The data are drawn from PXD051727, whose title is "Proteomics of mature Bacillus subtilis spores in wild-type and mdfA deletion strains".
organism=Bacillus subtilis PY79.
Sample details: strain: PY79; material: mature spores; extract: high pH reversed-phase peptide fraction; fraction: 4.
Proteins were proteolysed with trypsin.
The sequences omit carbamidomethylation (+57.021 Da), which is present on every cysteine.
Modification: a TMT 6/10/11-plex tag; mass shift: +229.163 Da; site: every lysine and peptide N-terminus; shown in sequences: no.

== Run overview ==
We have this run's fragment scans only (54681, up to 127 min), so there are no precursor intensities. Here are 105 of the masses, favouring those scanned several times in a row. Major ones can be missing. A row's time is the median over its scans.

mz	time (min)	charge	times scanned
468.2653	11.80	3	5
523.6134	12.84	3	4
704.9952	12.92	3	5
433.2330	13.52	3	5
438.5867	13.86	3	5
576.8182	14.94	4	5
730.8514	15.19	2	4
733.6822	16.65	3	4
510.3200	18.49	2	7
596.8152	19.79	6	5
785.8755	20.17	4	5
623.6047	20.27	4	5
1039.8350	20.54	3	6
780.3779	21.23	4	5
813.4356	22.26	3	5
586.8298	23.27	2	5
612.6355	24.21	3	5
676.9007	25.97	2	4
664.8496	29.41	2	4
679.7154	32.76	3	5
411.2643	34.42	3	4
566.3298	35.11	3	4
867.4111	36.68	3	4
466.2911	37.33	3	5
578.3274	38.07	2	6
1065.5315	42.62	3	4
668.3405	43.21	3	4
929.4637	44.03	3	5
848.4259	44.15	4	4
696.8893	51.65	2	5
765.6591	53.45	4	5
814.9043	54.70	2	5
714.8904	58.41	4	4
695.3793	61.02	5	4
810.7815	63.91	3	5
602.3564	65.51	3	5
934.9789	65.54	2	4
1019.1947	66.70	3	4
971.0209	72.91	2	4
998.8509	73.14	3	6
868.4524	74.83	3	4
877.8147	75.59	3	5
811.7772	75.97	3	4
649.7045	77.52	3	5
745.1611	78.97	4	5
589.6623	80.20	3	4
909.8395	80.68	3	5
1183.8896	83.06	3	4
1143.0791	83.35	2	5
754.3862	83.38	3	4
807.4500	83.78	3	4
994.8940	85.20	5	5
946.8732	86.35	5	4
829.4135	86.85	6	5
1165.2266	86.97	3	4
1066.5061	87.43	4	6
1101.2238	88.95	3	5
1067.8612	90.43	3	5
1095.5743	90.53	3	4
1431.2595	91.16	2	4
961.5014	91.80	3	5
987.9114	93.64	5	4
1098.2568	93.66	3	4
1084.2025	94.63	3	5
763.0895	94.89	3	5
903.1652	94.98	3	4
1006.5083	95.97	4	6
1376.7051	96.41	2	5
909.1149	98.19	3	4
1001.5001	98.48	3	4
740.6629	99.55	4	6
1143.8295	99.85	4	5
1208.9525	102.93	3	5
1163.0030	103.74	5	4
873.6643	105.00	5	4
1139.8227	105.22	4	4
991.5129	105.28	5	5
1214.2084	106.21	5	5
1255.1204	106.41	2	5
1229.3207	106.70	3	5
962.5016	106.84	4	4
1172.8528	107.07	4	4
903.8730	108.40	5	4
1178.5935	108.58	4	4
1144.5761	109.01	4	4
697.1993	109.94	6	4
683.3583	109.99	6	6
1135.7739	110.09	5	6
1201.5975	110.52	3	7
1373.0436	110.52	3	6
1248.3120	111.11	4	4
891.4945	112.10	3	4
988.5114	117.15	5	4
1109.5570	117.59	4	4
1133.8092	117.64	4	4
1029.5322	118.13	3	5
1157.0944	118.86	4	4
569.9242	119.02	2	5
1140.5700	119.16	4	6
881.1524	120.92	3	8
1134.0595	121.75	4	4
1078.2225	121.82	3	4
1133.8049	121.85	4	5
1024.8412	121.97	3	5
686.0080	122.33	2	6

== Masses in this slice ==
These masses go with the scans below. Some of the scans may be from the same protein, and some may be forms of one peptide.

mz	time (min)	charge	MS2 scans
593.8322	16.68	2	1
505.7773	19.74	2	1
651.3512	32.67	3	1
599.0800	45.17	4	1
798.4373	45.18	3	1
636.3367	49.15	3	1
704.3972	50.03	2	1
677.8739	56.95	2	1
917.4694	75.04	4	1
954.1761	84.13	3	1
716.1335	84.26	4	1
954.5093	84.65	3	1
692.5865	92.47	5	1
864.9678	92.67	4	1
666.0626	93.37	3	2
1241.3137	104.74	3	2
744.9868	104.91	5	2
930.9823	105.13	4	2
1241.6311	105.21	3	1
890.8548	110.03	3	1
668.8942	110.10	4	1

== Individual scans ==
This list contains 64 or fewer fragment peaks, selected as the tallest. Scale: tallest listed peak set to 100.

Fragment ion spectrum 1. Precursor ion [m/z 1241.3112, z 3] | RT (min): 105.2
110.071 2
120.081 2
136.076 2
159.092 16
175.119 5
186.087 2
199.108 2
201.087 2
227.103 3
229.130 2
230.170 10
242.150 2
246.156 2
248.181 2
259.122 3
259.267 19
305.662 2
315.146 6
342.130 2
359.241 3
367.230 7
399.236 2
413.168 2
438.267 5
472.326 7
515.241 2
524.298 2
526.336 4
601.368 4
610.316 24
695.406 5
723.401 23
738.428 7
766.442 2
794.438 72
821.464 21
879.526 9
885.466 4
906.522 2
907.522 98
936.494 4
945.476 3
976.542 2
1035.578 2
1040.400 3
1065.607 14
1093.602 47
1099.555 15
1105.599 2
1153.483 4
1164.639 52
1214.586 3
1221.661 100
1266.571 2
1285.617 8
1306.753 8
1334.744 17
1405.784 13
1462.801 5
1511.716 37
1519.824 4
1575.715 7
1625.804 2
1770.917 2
Candidate: HAGDIALWAGLAGGAESILIPEADYDM(+15.99)HEIIAR picked at isotope +1 (0.99)
Protein: ATP-dependent 6-phosphofructokinase (pfkA, O34529)
Explained peaks: imm(H) 110.07, imm(Y) 136.08, imm(W) 159.09, y1 175.12, int AGG 186.09, int PE-CO 199.11, int AE 201.09, int PE 227.10, y2-NH3 229.13, intact tag 230.17, int AGL 242.15, y2 246.16, b4++ 305.66, int WAG 315.15, y3 359.24, b1 367.23, int PEAD 413.17, b2 438.27, y4 472.33, y5 601.37, b4 610.32, a5 695.41, b5 723.40, y6 738.43, a6 766.44, b6 794.44, y7-CH4SO 821.46, a7 879.53, y7 885.47, b7 907.52, y8-CH4SO 936.49, a8 1065.61, b8 1093.60, y9-CH4SO 1099.56, b9 1164.64, y10-CH4SO 1214.59, b10 1221.66, y11-CH4SO 1285.62, a11 1306.75, b11 1334.74, b12 1405.78, b13 1462.80, y13-CH4SO 1511.72, b14 1519.82, y13 1575.72

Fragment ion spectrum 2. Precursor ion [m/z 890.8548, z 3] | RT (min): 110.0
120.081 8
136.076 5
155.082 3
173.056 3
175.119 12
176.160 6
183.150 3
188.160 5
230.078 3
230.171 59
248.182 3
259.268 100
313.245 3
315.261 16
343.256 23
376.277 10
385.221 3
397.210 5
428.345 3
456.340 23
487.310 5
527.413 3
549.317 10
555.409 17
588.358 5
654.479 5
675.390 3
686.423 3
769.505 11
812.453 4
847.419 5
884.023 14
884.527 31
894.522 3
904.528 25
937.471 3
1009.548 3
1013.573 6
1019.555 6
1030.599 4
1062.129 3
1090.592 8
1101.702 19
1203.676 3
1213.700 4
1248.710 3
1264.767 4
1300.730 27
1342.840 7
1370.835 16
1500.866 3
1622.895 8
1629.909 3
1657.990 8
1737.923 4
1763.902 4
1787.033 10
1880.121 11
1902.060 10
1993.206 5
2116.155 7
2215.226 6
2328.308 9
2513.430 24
Candidate: ILVVDDEKPIADILEFNLR (0.99)
Protein: Transcriptional regulatory protein WalR (walR, P37478)
Explained peaks: imm(F) 120.08, y1 175.12, intact tag 230.17, a1 315.26, b1 343.26, y3-NH3 385.22, int PIAD 397.21, a2 428.35, b2 456.34, int EK 487.31, a3 527.41, y4 549.32, b3 555.41, b4 654.48, b5 769.51, b12++ 884.02, b6 884.53, y7 904.53, b7 1013.57, y8 1019.56, y9 1090.59, y10 1203.68, y11 1300.73, a8 1342.84, b8 1370.84, y12 1657.99, y13 1787.03, b13 1880.12, y14 1902.06, b14 1993.21, y16 2116.16, y17 2215.23, y18 2328.31

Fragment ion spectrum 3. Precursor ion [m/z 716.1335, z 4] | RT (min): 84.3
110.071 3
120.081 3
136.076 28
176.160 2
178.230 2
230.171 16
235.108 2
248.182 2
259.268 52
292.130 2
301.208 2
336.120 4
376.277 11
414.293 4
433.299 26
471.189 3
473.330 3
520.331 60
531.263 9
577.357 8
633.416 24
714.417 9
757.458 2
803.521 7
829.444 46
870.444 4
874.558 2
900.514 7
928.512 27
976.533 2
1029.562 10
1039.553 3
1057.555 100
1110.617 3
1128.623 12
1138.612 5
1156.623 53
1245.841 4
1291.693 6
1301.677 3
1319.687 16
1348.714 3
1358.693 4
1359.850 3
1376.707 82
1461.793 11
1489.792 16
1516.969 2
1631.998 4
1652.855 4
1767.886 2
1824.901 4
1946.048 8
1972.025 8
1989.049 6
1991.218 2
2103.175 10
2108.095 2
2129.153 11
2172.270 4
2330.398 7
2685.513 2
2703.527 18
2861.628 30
Candidate: AIYHDVEVYGIYN(+0.98)GYAGLISGK (0.90)
Protein: ATP-dependent 6-phosphofructokinase (pfkA, O34529)
Explained peaks: imm(H) 110.07, imm(Y) 136.08, intact tag 230.17, int YA 235.11, int GYA 292.13, b1 301.21, int YN(+0.98)G 336.12, y1 376.28, b2 414.29, y2 433.30, y3 520.33, b3 577.36, y4 633.42, b4 714.42, y6 803.52, b5 829.44, y7 874.56, a6 900.51, b6 928.51, a7 1029.56, b7-H2O 1039.55, b7 1057.56, a8 1128.62, b8-H2O 1138.61, b8 1156.62, a9 1291.69, b9-H2O 1301.68, b9 1319.69, a10 1348.71, b10-H2O 1358.69, b10 1376.71, a11 1461.79, b11 1489.79, b12 1652.86, b13 1767.89, b14 1824.90

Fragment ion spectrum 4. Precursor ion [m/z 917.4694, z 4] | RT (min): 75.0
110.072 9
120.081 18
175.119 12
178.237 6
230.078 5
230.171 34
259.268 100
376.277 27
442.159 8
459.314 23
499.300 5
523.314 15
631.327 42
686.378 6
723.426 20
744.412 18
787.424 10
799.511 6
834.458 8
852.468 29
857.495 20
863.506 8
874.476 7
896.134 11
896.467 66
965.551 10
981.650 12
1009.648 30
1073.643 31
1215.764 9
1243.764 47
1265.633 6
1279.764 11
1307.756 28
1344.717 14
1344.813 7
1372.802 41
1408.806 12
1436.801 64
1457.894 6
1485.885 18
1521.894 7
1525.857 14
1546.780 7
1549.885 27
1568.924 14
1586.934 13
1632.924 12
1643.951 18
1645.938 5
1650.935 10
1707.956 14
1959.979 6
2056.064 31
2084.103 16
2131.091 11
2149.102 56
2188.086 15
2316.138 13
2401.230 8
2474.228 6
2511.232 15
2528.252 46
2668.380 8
Candidate: EM(+15.99)KPLPHEITGPDNDLNDFIETYM(+15.99)K (0.99)
Protein: Uncharacterized protein YukJ (yukJ, C0SPB1)
Explained peaks: imm(H) 110.07, imm(F) 120.08, intact tag 230.17, y1 376.28, int PDND 442.16, y2-CH4SO 459.31, y2 523.31, y3 686.38, y4-CH4SO 723.43, y4 787.42, b3-CH4SO 799.51, y5-CH4SO 852.47, b3 863.51, y6-CH4SO 965.55, b5-CH4SO 1009.65, b5 1073.64, b7-CH4SO 1243.76, a7 1279.76, b7 1307.76, b8-CH4SO 1372.80, a8 1408.81, b8 1436.80, b9-CH4SO 1485.89, a9 1521.89, b9 1549.89, b10-CH4SO 1586.93, b10-H2O 1632.92, b11-CH4SO 1643.95, b10 1650.94, b11 1707.96, b15-H2O 2131.09, b15 2149.10, b18-NH3 2474.23

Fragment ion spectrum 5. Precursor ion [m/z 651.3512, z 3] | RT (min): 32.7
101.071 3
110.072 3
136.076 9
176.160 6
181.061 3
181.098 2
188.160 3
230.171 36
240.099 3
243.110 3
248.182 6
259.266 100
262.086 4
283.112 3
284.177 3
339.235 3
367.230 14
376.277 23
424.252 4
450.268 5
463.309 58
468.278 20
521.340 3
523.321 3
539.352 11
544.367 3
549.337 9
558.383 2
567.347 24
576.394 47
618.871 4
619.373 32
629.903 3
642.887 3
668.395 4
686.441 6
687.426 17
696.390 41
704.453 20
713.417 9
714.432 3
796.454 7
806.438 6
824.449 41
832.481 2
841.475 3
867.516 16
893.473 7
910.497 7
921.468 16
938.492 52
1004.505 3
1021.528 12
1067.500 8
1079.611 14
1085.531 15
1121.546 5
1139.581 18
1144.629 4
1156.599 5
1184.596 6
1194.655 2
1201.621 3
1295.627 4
Candidate: HTVEQNM(+15.99)YQLSK (0.99)
Protein: ATP-dependent 6-phosphofructokinase (pfkA, O34529)
Explained peaks: imm(Q) 101.07, imm(H) 110.07, imm(Y) 136.08, intact tag 230.17, int QN 243.11, int NM(+15.99) 262.09, b3++ 284.18, a1 339.24, b1 367.23, y1 376.28, b2-H2O 450.27, y2 463.31, b2 468.28, a3 539.35, b3-H2O 549.34, y3-H2O 558.38, b3 567.35, y3 576.39, a4 668.40, y4-H2O 686.44, y4-NH3 687.43, b4 696.39, y4 704.45, a5 796.45, b5-H2O 806.44, b5 824.45, y5 867.52, a6 910.50, b6-NH3 921.47, b6 938.49, b7-CH4SO 1021.53, b7 1085.53, b8-CH4SO 1184.60

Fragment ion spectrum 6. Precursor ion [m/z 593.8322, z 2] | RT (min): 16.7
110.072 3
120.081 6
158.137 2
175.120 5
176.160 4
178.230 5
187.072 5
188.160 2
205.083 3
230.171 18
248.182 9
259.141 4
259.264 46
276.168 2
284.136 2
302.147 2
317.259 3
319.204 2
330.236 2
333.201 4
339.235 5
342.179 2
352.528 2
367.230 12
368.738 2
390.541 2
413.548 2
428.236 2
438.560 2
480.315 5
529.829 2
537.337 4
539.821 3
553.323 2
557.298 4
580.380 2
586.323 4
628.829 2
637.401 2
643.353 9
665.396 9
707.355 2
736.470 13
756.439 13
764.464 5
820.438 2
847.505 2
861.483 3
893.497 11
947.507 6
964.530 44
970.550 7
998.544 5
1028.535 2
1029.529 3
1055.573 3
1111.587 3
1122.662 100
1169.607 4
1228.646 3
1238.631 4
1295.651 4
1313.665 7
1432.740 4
Candidate: HIGQVM(+15.99)TR (0.99)
Protein: Transcriptional regulatory protein WalR (walR, P37478)
Explained peaks: imm(H) 110.07, y1 175.12, intact tag 230.17, y2-NH3 259.14, y2 276.17, b4++ 333.20, a1 339.24, b1 367.23, b2 480.32, b3 537.34, a4 637.40, y6-CH4SO 643.35, b4 665.40, y6 707.36, a5 736.47, y7-CH4SO 756.44, b5 764.46, y7 820.44, b6-CH4SO 847.51, b6-H2O 893.50

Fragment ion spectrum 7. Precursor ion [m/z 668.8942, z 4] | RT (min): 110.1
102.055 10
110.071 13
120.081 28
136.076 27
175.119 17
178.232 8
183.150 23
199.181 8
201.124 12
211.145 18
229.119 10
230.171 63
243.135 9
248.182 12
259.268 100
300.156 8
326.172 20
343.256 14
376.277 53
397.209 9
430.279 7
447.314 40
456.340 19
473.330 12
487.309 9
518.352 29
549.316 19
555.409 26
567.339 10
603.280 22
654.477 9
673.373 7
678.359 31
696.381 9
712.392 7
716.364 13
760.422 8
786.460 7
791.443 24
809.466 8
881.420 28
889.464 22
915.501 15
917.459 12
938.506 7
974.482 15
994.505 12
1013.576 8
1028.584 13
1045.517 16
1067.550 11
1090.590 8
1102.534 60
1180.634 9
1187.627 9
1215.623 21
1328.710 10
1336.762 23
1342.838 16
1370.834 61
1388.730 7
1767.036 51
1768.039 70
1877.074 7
Candidate: ILVVDDEKPIADILEFNLR picked at isotope +2 (0.99)
Protein: Transcriptional regulatory protein WalR (walR, P37478)
Explained peaks: imm(E) 102.06, imm(F) 120.08, y1 175.12, intact tag 230.17, int IAD 300.16, b1 343.26, int PIAD 397.21, b2 456.34, y4 549.32, b3 555.41, b4 654.48, y5 678.36, y6 791.44, b7 1013.58, y9 1090.59, a8 1342.84, b8 1370.83, b12 1767.04, b12 isotope 1768.04

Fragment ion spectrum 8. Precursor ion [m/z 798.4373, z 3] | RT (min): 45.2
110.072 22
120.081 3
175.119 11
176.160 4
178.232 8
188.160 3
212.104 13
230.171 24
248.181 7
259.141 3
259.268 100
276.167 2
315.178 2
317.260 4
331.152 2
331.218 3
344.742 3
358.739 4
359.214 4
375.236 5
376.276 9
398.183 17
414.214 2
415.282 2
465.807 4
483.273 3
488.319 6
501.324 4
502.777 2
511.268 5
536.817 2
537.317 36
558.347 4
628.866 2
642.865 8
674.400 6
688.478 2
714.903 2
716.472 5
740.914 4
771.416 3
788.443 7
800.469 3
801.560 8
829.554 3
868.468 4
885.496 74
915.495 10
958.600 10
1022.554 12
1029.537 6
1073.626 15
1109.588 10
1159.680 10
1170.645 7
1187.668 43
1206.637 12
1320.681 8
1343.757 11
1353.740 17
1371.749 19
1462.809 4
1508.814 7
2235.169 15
Candidate: EKIEDNPSHPNWIVTR (0.99)
Protein: Transcriptional regulatory protein WalR (walR, P37478)
Explained peaks: imm(H) 110.07, y1 175.12, int NP 212.10, intact tag 230.17, y2-NH3 259.14, y2 276.17, a1 331.22, b2++ 358.74, b1 359.21, y3 375.24, int PNW 398.18, int NWI 414.21, b3++ 415.28, y4 488.32, y8-H2O++ 502.78, int PNWI 511.27, b5++ 537.32, b7++ 642.87, y5 674.40, a2 688.48, b2 716.47, y6-NH3 771.42, y6 788.44, a3 801.56, b3 829.55, y7-NH3 868.47, y7 885.50, b4 958.60, y8 1022.55, b5 1073.63, y9 1109.59, a6 1159.68, b6-NH3 1170.65, b6 1187.67, y10 1206.64, y11 1320.68, a8 1343.76, b8-H2O 1353.74, b8 1371.75, b9 1508.81

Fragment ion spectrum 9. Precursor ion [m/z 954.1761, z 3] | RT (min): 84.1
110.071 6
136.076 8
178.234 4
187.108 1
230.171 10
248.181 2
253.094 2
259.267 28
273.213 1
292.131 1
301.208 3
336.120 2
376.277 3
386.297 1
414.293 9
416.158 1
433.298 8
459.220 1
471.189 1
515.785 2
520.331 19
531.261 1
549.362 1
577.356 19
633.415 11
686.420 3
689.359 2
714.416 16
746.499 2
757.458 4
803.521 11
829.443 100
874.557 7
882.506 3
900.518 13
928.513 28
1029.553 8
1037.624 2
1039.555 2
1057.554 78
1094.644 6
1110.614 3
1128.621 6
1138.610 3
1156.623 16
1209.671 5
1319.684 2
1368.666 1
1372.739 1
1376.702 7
Relative to scan 3, this peptide measures about 1.00 Da lighter. Shared peaks include that scan's b9, b10, y1, y2, y3, y4, y6 and y7.
Candidate: AIYHDVEVYGIYNGYAGLISGK (0.90)
Protein: ATP-dependent 6-phosphofructokinase (pfkA, O34529)
Explained peaks: imm(H) 110.07, imm(Y) 136.08, intact tag 230.17, int HD 253.09, a1 273.21, int GYA 292.13, b1 301.21, y1 376.28, a2 386.30, b2 414.29, int YHD 416.16, y2 433.30, y3 520.33, a3 549.36, b3 577.36, y4 633.42, a4 686.42, b4 714.42, y5 746.50, y6 803.52, b5 829.44, y7 874.56, a6 900.52, b6 928.51, a7 1029.55, y8 1037.62, b7 1057.55, y9 1094.64, a8 1128.62, b8-H2O 1138.61, b8 1156.62, b9 1319.68, b10 1376.70

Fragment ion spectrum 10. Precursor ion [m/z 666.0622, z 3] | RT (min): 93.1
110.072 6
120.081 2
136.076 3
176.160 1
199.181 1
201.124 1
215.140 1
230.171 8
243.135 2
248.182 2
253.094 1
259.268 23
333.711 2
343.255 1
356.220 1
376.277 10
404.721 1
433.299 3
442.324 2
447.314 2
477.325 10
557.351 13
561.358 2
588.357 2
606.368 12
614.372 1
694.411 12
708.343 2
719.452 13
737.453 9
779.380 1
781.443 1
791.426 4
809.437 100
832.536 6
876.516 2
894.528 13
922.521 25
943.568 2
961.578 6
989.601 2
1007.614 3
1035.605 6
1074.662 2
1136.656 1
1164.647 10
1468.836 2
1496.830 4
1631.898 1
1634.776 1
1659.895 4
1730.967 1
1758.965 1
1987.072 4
Candidate: LVDHDIIEILETK (0.99)
Protein: ATP-dependent 6-phosphofructokinase (pfkA, O34529)
Explained peaks: imm(H) 110.07, int IE-CO 215.14, intact tag 230.17, int IE 243.14, int DH 253.09, b1 343.26, int IIE 356.22, y1 376.28, b2 442.32, y2 477.33, b3 557.35, y3-H2O 588.36, y3 606.37, b4 694.41, y4 719.45, a5 781.44, b5-H2O 791.43, b5 809.44, y5 832.54, a6 894.53, b6 922.52, y6-H2O 943.57, y6 961.58, a7 1007.61, b7 1035.61, y7 1074.66, a8 1136.66, b8 1164.65

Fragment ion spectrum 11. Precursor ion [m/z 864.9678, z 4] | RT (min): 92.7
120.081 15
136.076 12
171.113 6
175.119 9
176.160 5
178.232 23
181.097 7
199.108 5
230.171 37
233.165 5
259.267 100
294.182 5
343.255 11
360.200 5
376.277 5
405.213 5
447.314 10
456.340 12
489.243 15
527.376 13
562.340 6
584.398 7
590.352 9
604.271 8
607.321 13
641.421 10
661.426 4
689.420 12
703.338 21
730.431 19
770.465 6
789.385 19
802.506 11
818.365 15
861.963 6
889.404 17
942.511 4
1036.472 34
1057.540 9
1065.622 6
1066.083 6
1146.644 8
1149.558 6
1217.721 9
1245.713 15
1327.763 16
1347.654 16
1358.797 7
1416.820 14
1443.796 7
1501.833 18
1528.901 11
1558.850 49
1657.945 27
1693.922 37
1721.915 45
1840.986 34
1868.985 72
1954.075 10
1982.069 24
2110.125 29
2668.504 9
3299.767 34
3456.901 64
Candidate: DSEIDKVIGLEIGADDYVTKPFSTR picked at isotope +1 (0.35); something unlisted (0.65)
Protein: Transcriptional regulatory protein WalR (walR, P37478), if the peptide is right
Explained peaks: imm(F) 120.08, imm(Y) 136.08, y1 175.12, intact tag 230.17, y5 607.32, b5 789.39, y7 1065.62, b6 1146.64, a7 1217.72, b7 1245.71, y9 1327.76, b8 1358.80, b10 1528.90, b11 1657.95

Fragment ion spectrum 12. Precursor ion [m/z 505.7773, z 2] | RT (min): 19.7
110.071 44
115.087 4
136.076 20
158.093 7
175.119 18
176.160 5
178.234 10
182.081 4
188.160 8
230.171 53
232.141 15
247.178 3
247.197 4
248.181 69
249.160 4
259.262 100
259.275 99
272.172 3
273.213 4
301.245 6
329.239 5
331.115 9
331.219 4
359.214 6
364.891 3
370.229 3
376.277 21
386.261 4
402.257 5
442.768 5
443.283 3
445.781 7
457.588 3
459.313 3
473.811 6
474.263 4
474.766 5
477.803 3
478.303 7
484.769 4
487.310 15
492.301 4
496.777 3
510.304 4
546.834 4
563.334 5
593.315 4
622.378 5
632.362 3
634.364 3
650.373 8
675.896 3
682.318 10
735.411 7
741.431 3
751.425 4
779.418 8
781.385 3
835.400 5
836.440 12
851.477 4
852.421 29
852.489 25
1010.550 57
Candidate: VGTYEGR (0.98)
Protein: Quinol oxidase subunit 2 (qoxA, P34957)
Explained peaks: imm(Y) 136.08, y1-NH3 158.09, y1 175.12, intact tag 230.17, y2 232.14, a1 301.25, b1 329.24, b2 386.26, a3 459.31, b3 487.31, p-H2O++ 496.78, a4 622.38, b4-H2O 632.36, b4 650.37, y6 682.32, a5 751.43, b5 779.42, b6 836.44, p 1010.55

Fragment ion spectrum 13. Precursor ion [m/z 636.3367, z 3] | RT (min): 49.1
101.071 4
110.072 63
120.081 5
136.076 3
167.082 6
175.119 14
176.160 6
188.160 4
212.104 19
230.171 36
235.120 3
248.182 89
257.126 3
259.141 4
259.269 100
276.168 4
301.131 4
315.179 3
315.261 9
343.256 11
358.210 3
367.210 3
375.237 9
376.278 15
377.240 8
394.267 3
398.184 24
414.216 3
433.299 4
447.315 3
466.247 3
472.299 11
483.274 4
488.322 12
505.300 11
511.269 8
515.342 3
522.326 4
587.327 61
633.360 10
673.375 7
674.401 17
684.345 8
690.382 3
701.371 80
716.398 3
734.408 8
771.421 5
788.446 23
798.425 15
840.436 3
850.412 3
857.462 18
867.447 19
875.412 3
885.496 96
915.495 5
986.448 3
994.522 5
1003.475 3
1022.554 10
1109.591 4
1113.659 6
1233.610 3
Relative to scan 8, the neutral mass is about 486.30 Da lighter. Recurring here: that scan's y2, y3, y4, y5, y6, y7, y8 and y9. Moved by the same mass: that scan's b3 to 343.26 (b1 here), b4 to 472.30 (b2 here), b5 to 587.33 (b3 here), b6 to 701.37 (b4 here).
Candidate: IEDNPSHPNWIVTR (0.99)
Protein: Transcriptional regulatory protein WalR (walR, P37478)
Explained peaks: imm(H) 110.07, y1 175.12, int NP 212.10, intact tag 230.17, int HP 235.12, y2-NH3 259.14, y2 276.17, int NW 301.13, a1 315.26, b1 343.26, y3-NH3 358.21, y3 375.24, int PNW 398.18, int NWI 414.22, b2 472.30, y4 488.32, int PNWI 511.27, b3 587.33, a4 673.38, y5 674.40, b4-NH3 684.35, b4 701.37, y6-NH3 771.42, y6 788.45, b5 798.43, b6-H2O 867.45, y7 885.50, y8 1022.55, y9 1109.59, b9 1233.61

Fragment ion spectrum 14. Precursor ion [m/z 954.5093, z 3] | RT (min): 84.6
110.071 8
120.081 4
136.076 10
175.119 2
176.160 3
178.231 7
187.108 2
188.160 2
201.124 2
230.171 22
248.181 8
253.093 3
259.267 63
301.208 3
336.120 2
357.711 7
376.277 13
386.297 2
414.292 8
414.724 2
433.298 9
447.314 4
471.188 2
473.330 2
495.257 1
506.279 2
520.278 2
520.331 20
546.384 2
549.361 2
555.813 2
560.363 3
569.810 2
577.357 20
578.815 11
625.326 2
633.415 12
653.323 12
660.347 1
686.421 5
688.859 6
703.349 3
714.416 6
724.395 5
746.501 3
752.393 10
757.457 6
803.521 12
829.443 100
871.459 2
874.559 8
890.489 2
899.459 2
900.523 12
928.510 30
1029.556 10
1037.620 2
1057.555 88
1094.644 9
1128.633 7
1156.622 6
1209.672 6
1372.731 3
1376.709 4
The same neutral mass as scan 3, in a different charge state and at about the same time. Recurring here: that scan's b8, b10, y1, y2, y3, y4, y6 and y7.
Candidate: AIYHDVEVYGIYN(+0.98)GYAGLISGK (0.90)
Protein: ATP-dependent 6-phosphofructokinase (pfkA, O34529)
Explained peaks: imm(H) 110.07, imm(Y) 136.08, int IS 201.12, intact tag 230.17, int HD 253.09, b1 301.21, int YN(+0.98)G 336.12, b4++ 357.71, y1 376.28, a2 386.30, b2 414.29, y2 433.30, b7-H2O++ 520.28, y3 520.33, a3 549.36, b8-H2O++ 569.81, b3 577.36, b8++ 578.82, y4 633.42, b9++ 660.35, a4 686.42, b10++ 688.86, b4 714.42, y5 746.50, y6 803.52, b5 829.44, y7 874.56, b6 928.51, a7 1029.56, y8 1037.62, b7 1057.56, y9 1094.64, a8 1128.63, b8 1156.62, y10 1209.67, y11 1372.73, b10 1376.71

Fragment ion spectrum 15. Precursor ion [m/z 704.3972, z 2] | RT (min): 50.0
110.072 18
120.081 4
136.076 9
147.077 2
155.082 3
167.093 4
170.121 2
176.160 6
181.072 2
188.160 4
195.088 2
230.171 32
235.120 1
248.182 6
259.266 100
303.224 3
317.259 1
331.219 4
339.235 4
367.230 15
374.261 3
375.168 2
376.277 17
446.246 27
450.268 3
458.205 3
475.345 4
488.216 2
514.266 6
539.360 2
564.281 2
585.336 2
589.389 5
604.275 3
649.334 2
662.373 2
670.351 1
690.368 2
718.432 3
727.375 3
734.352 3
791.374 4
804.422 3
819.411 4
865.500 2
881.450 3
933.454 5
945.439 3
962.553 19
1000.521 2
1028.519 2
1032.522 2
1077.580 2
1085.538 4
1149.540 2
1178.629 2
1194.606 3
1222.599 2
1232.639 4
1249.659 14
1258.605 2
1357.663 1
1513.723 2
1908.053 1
Candidate: TDPFENVK (0.99)
Protein: Quinol oxidase subunit 2 (qoxA, P34957)
Explained peaks: imm(F) 120.08, intact tag 230.17, a1 303.22, b1 331.22, y1 376.28, b2 446.25, y2 475.35, int PFEN 488.22, y3 589.39, a4 662.37, b4 690.37, y4 718.43, b5 819.41, y5 865.50, b6 933.45, y6 962.55, b7 1032.52, y7 1077.58

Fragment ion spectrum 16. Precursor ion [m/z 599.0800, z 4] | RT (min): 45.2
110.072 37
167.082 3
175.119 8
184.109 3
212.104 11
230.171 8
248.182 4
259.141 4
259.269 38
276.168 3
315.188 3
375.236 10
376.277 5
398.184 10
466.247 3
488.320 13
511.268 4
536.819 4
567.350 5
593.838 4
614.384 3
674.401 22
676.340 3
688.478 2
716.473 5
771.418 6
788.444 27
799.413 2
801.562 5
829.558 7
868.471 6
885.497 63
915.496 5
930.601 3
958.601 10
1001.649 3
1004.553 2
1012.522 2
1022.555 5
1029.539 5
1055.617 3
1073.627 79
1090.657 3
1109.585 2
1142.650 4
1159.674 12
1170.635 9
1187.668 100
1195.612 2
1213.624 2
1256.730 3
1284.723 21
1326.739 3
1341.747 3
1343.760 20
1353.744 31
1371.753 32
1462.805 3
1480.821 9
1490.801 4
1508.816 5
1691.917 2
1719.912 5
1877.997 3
Same neutral mass as scan 8, at another charge and at about the same time. Shared peaks include scan 8's y2, y3, y4, y5, y6, y7, y8 and y9.
Candidate: EKIEDNPSHPNWIVTR (0.99)
Protein: Transcriptional regulatory protein WalR (walR, P37478)
Explained peaks: imm(H) 110.07, y1 175.12, int NP-CO 184.11, int NP 212.10, intact tag 230.17, y2-NH3 259.14, y2 276.17, y3 375.24, int PNW 398.18, y4 488.32, int PNWI 511.27, y5 674.40, a2 688.48, b2 716.47, y6-NH3 771.42, y6 788.44, a3 801.56, b3 829.56, y7-NH3 868.47, y7 885.50, a4 930.60, b4 958.60, y8-H2O 1004.55, y8 1022.56, b5-H2O 1055.62, b5 1073.63, y9 1109.59, a6 1159.67, b6-NH3 1170.64, b6 1187.67, a7 1256.73, b7 1284.72, a8 1343.76, b8-H2O 1353.74, b8 1371.75, a9 1480.82, b9-H2O 1490.80, b9 1508.82, a11 1691.92, b11 1719.91

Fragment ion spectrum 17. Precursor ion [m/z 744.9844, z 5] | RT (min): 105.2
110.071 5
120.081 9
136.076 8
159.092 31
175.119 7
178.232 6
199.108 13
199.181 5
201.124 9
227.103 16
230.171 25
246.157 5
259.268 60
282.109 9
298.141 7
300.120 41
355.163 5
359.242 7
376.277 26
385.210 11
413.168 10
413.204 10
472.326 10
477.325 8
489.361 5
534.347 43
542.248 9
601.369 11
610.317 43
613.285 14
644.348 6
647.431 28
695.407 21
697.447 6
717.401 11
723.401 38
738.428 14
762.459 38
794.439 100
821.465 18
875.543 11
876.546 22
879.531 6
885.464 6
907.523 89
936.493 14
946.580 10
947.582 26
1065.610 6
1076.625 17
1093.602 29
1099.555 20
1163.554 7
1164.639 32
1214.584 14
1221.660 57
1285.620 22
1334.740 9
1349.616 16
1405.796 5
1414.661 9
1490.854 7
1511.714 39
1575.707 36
Candidate: HAGDIALWAGLAGGAESILIPEADYDM(+15.99)HEIIAR (0.99)
Protein: ATP-dependent 6-phosphofructokinase (pfkA, O34529)
Explained peaks: imm(H) 110.07, imm(Y) 136.08, imm(W) 159.09, y1 175.12, int PE-CO 199.11, int SI 201.12, int PE 227.10, intact tag 230.17, y2 246.16, int PEA 298.14, y3 359.24, int PEAD 413.17, y4 472.33, y5 601.37, b4 610.32, a5 695.41, b5 723.40, y6 738.43, b6 794.44, y7-CH4SO 821.47, a7 879.53, y7 885.46, b7 907.52, y8-CH4SO 936.49, a8 1065.61, b8 1093.60, y9-CH4SO 1099.56, y9 1163.55, b9 1164.64, y10-CH4SO 1214.58, b10 1221.66, y11-CH4SO 1285.62, b11 1334.74, y11 1349.62, y12-CH4SO 1414.66, y13-CH4SO 1511.71, y13 1575.71

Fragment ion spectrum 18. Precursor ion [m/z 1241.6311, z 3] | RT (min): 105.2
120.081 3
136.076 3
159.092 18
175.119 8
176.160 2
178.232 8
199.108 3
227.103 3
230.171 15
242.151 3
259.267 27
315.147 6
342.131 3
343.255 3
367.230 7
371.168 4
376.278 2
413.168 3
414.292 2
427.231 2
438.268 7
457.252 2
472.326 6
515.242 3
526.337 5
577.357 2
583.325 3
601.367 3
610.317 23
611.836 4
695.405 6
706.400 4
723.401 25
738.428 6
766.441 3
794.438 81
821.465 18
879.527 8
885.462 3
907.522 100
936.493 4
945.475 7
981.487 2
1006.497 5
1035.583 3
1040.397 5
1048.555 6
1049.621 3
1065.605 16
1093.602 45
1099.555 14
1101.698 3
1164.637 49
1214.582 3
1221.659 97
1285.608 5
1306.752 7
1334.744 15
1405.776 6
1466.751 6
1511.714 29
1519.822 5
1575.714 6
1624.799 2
Candidate: HAGDIALWAGLAGGAESILIPEADYDM(+15.99)HEIIAR picked at isotope +2 (0.99)
Protein: ATP-dependent 6-phosphofructokinase (pfkA, O34529)
Explained peaks: imm(Y) 136.08, imm(W) 159.09, y1 175.12, int PE-CO 199.11, int PE 227.10, intact tag 230.17, int AGL 242.15, int WAG 315.15, b1 367.23, int PEAD 413.17, b2 438.27, y4 472.33, y5 601.37, b4 610.32, a5 695.41, b5 723.40, y6 738.43, a6 766.44, b6 794.44, y7-CH4SO 821.47, a7 879.53, y7 885.46, b7 907.52, y8-CH4SO 936.49, a8 1065.61, b8 1093.60, y9-CH4SO 1099.56, b9 1164.64, y10-CH4SO 1214.58, b10 1221.66, a11 1306.75, b11 1334.74, b12 1405.78, y13-CH4SO 1511.71, b14 1519.82, y13 1575.71, y14-CH4SO 1624.80

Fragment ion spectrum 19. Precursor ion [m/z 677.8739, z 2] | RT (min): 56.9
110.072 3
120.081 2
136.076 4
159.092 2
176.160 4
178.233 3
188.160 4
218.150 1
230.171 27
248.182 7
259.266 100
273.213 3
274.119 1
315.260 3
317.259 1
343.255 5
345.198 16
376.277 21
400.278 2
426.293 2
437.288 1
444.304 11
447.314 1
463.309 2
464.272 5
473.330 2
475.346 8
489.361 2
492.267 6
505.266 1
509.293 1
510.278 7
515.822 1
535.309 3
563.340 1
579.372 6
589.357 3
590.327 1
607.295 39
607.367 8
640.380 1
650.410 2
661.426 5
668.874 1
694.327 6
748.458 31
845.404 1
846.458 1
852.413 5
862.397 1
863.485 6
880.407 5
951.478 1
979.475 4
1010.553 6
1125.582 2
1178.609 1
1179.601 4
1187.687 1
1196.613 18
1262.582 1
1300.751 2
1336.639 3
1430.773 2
Candidate: DFN(+0.98)SWVK (0.99)
Protein: Quinol oxidase subunit 2 (qoxA, P34957)
Explained peaks: imm(F) 120.08, imm(W) 159.09, intact tag 230.17, b1 345.20, y1 376.28, a2 464.27, y2 475.35, b2 492.27, b3 607.30, y3 661.43, p-H2O++ 668.87, b4 694.33, y4 748.46, y5-NH3 846.46, a5 852.41, b5-H2O 862.40, y5 863.49, b5 880.41, a6 951.48, b6 979.48, y6 1010.55

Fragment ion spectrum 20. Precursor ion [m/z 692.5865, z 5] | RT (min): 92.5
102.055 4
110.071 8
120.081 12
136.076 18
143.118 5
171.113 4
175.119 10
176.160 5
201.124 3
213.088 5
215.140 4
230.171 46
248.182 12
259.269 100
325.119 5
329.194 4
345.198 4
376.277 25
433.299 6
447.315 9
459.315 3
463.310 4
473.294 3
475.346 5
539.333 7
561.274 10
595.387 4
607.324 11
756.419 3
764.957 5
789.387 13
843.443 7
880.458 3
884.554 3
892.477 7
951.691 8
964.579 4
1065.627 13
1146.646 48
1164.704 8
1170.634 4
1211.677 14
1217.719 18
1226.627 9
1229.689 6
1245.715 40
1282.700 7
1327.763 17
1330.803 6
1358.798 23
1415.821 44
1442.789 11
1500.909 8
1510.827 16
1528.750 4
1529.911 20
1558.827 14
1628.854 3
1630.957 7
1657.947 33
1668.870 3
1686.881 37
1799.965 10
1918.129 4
Candidate: DSEIDKVIGLEIGADDYVTKPFSTR picked at isotope +3 (0.99)
Protein: Transcriptional regulatory protein WalR (walR, P37478)
Explained peaks: imm(E) 102.06, imm(F) 120.08, imm(Y) 136.08, int IG-CO 143.12, int IG 171.11, y1 175.12, int VT 201.12, intact tag 230.17, b1 345.20, int TK 459.32, int DK 473.29, b3 561.27, y5 607.32, b10++ 764.96, b5 789.39, y13++ 843.44, y6 964.58, y7 1065.63, b6 1146.65, y8 1164.70, a7 1217.72, b7 1245.72, y9 1327.76, a8 1330.80, b8 1358.80, b9 1415.82, y10 1442.79, y12 1628.85, b11 1657.95

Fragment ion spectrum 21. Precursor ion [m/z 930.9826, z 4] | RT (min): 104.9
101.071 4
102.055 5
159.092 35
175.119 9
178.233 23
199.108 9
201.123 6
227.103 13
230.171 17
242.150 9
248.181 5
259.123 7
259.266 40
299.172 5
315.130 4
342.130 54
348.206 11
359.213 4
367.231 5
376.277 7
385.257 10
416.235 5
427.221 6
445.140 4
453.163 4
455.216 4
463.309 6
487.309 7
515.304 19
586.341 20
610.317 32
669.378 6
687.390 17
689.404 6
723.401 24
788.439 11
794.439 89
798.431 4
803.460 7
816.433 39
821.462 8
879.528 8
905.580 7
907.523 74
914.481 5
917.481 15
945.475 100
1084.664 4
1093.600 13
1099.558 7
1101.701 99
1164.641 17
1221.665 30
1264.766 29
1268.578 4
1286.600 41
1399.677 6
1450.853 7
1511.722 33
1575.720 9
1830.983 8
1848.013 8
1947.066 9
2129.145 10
The same neutral mass as scan 17, at another charge and at about the same time. The peaks in common include scan 17's b5, b6, b7, b8, b9, b10, y1 and y13.
Candidate: HAGDIALWAGLAGGAESILIPEADYDM(+15.99)HEIIAR (0.90)
Protein: ATP-dependent 6-phosphofructokinase (pfkA, O34529)
Explained peaks: imm(E) 102.06, imm(W) 159.09, y1 175.12, intact tag 230.17, int AGL 242.15, int GLAG 299.17, int GGAE 315.13, b1 367.23, b4 610.32, b5 723.40, b6 794.44, y7-CH4SO 821.46, a7 879.53, b7 907.52, b8 1093.60, y9-CH4SO 1099.56, b9 1164.64, b10 1221.67, y13-CH4SO 1511.72, y13 1575.72
Probable co-eluting peptide: EGVATEEPEDIIQAVQDAM(+15.99)WYPVYKPIR/4 at m/z 931.24, with y3 385.26, b2 416.24, b3 515.30, b4 586.34, b5 687.39, b6 816.43, y5 905.58, b7 945.48, y7 1101.70, y8 1264.77, b10 1286.60, b11 1399.68, y9 1450.85

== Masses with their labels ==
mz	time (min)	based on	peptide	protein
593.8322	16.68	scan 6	HIGQVM(+15.99)TR	walR
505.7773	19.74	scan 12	VGTYEGR	qoxA
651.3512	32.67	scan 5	HTVEQNM(+15.99)YQLSK	pfkA
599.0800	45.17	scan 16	EKIEDNPSHPNWIVTR	walR
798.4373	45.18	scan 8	EKIEDNPSHPNWIVTR	walR
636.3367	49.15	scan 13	IEDNPSHPNWIVTR	walR
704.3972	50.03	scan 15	TDPFENVK	qoxA
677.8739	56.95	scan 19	DFN(+0.98)SWVK	qoxA
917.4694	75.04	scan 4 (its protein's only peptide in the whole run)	EM(+15.99)KPLPHEITGPDNDLNDFIETYM(+15.99)K	yukJ (rests on one peptide)
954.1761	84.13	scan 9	AIYHDVEVYGIYNGYAGLISGK	pfkA
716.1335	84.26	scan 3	AIYHDVEVYGIYN(+0.98)GYAGLISGK	pfkA
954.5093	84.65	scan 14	AIYHDVEVYGIYN(+0.98)GYAGLISGK	pfkA
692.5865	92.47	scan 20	DSEIDKVIGLEIGADDYVTKPFSTR picked at isotope +3	walR
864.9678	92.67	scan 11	DSEIDKVIGLEIGADDYVTKPFSTR picked at isotope +1 (only a guess)	walR, if the peptide is right
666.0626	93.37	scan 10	LVDHDIIEILETK	pfkA
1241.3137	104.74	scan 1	HAGDIALWAGLAGGAESILIPEADYDM(+15.99)HEIIAR picked at isotope +1	pfkA
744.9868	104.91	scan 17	HAGDIALWAGLAGGAESILIPEADYDM(+15.99)HEIIAR	pfkA
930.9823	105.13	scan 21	HAGDIALWAGLAGGAESILIPEADYDM(+15.99)HEIIAR	pfkA
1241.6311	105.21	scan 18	HAGDIALWAGLAGGAESILIPEADYDM(+15.99)HEIIAR picked at isotope +2	pfkA
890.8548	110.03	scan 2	ILVVDDEKPIADILEFNLR	walR
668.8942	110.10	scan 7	ILVVDDEKPIADILEFNLR picked at isotope +2	walR

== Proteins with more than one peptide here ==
- Scans 1, 3, 5, 9, 10, 14, 17, 18 and 21: 4 peptides of ATP-dependent 6-phosphofructokinase (pfkA, O34529). These scans cover residues 27-48, 172-204 and 291-315 of its 319 residues.
- Scans 2, 6, 7, 8, 13, 16 and 20: 5 peptides of Transcriptional regulatory protein WalR (walR, P37478). These scans cover residues 5-23, 83-107, 172-179 and 207-222 of its 235 residues. Scan 11 may belong here too.
- Scans 12, 15 and 19: 3 peptides of Quinol oxidase subunit 2 (qoxA, P34957). These scans cover residues 204-210, 233-239 and 302-309 of its 321 residues.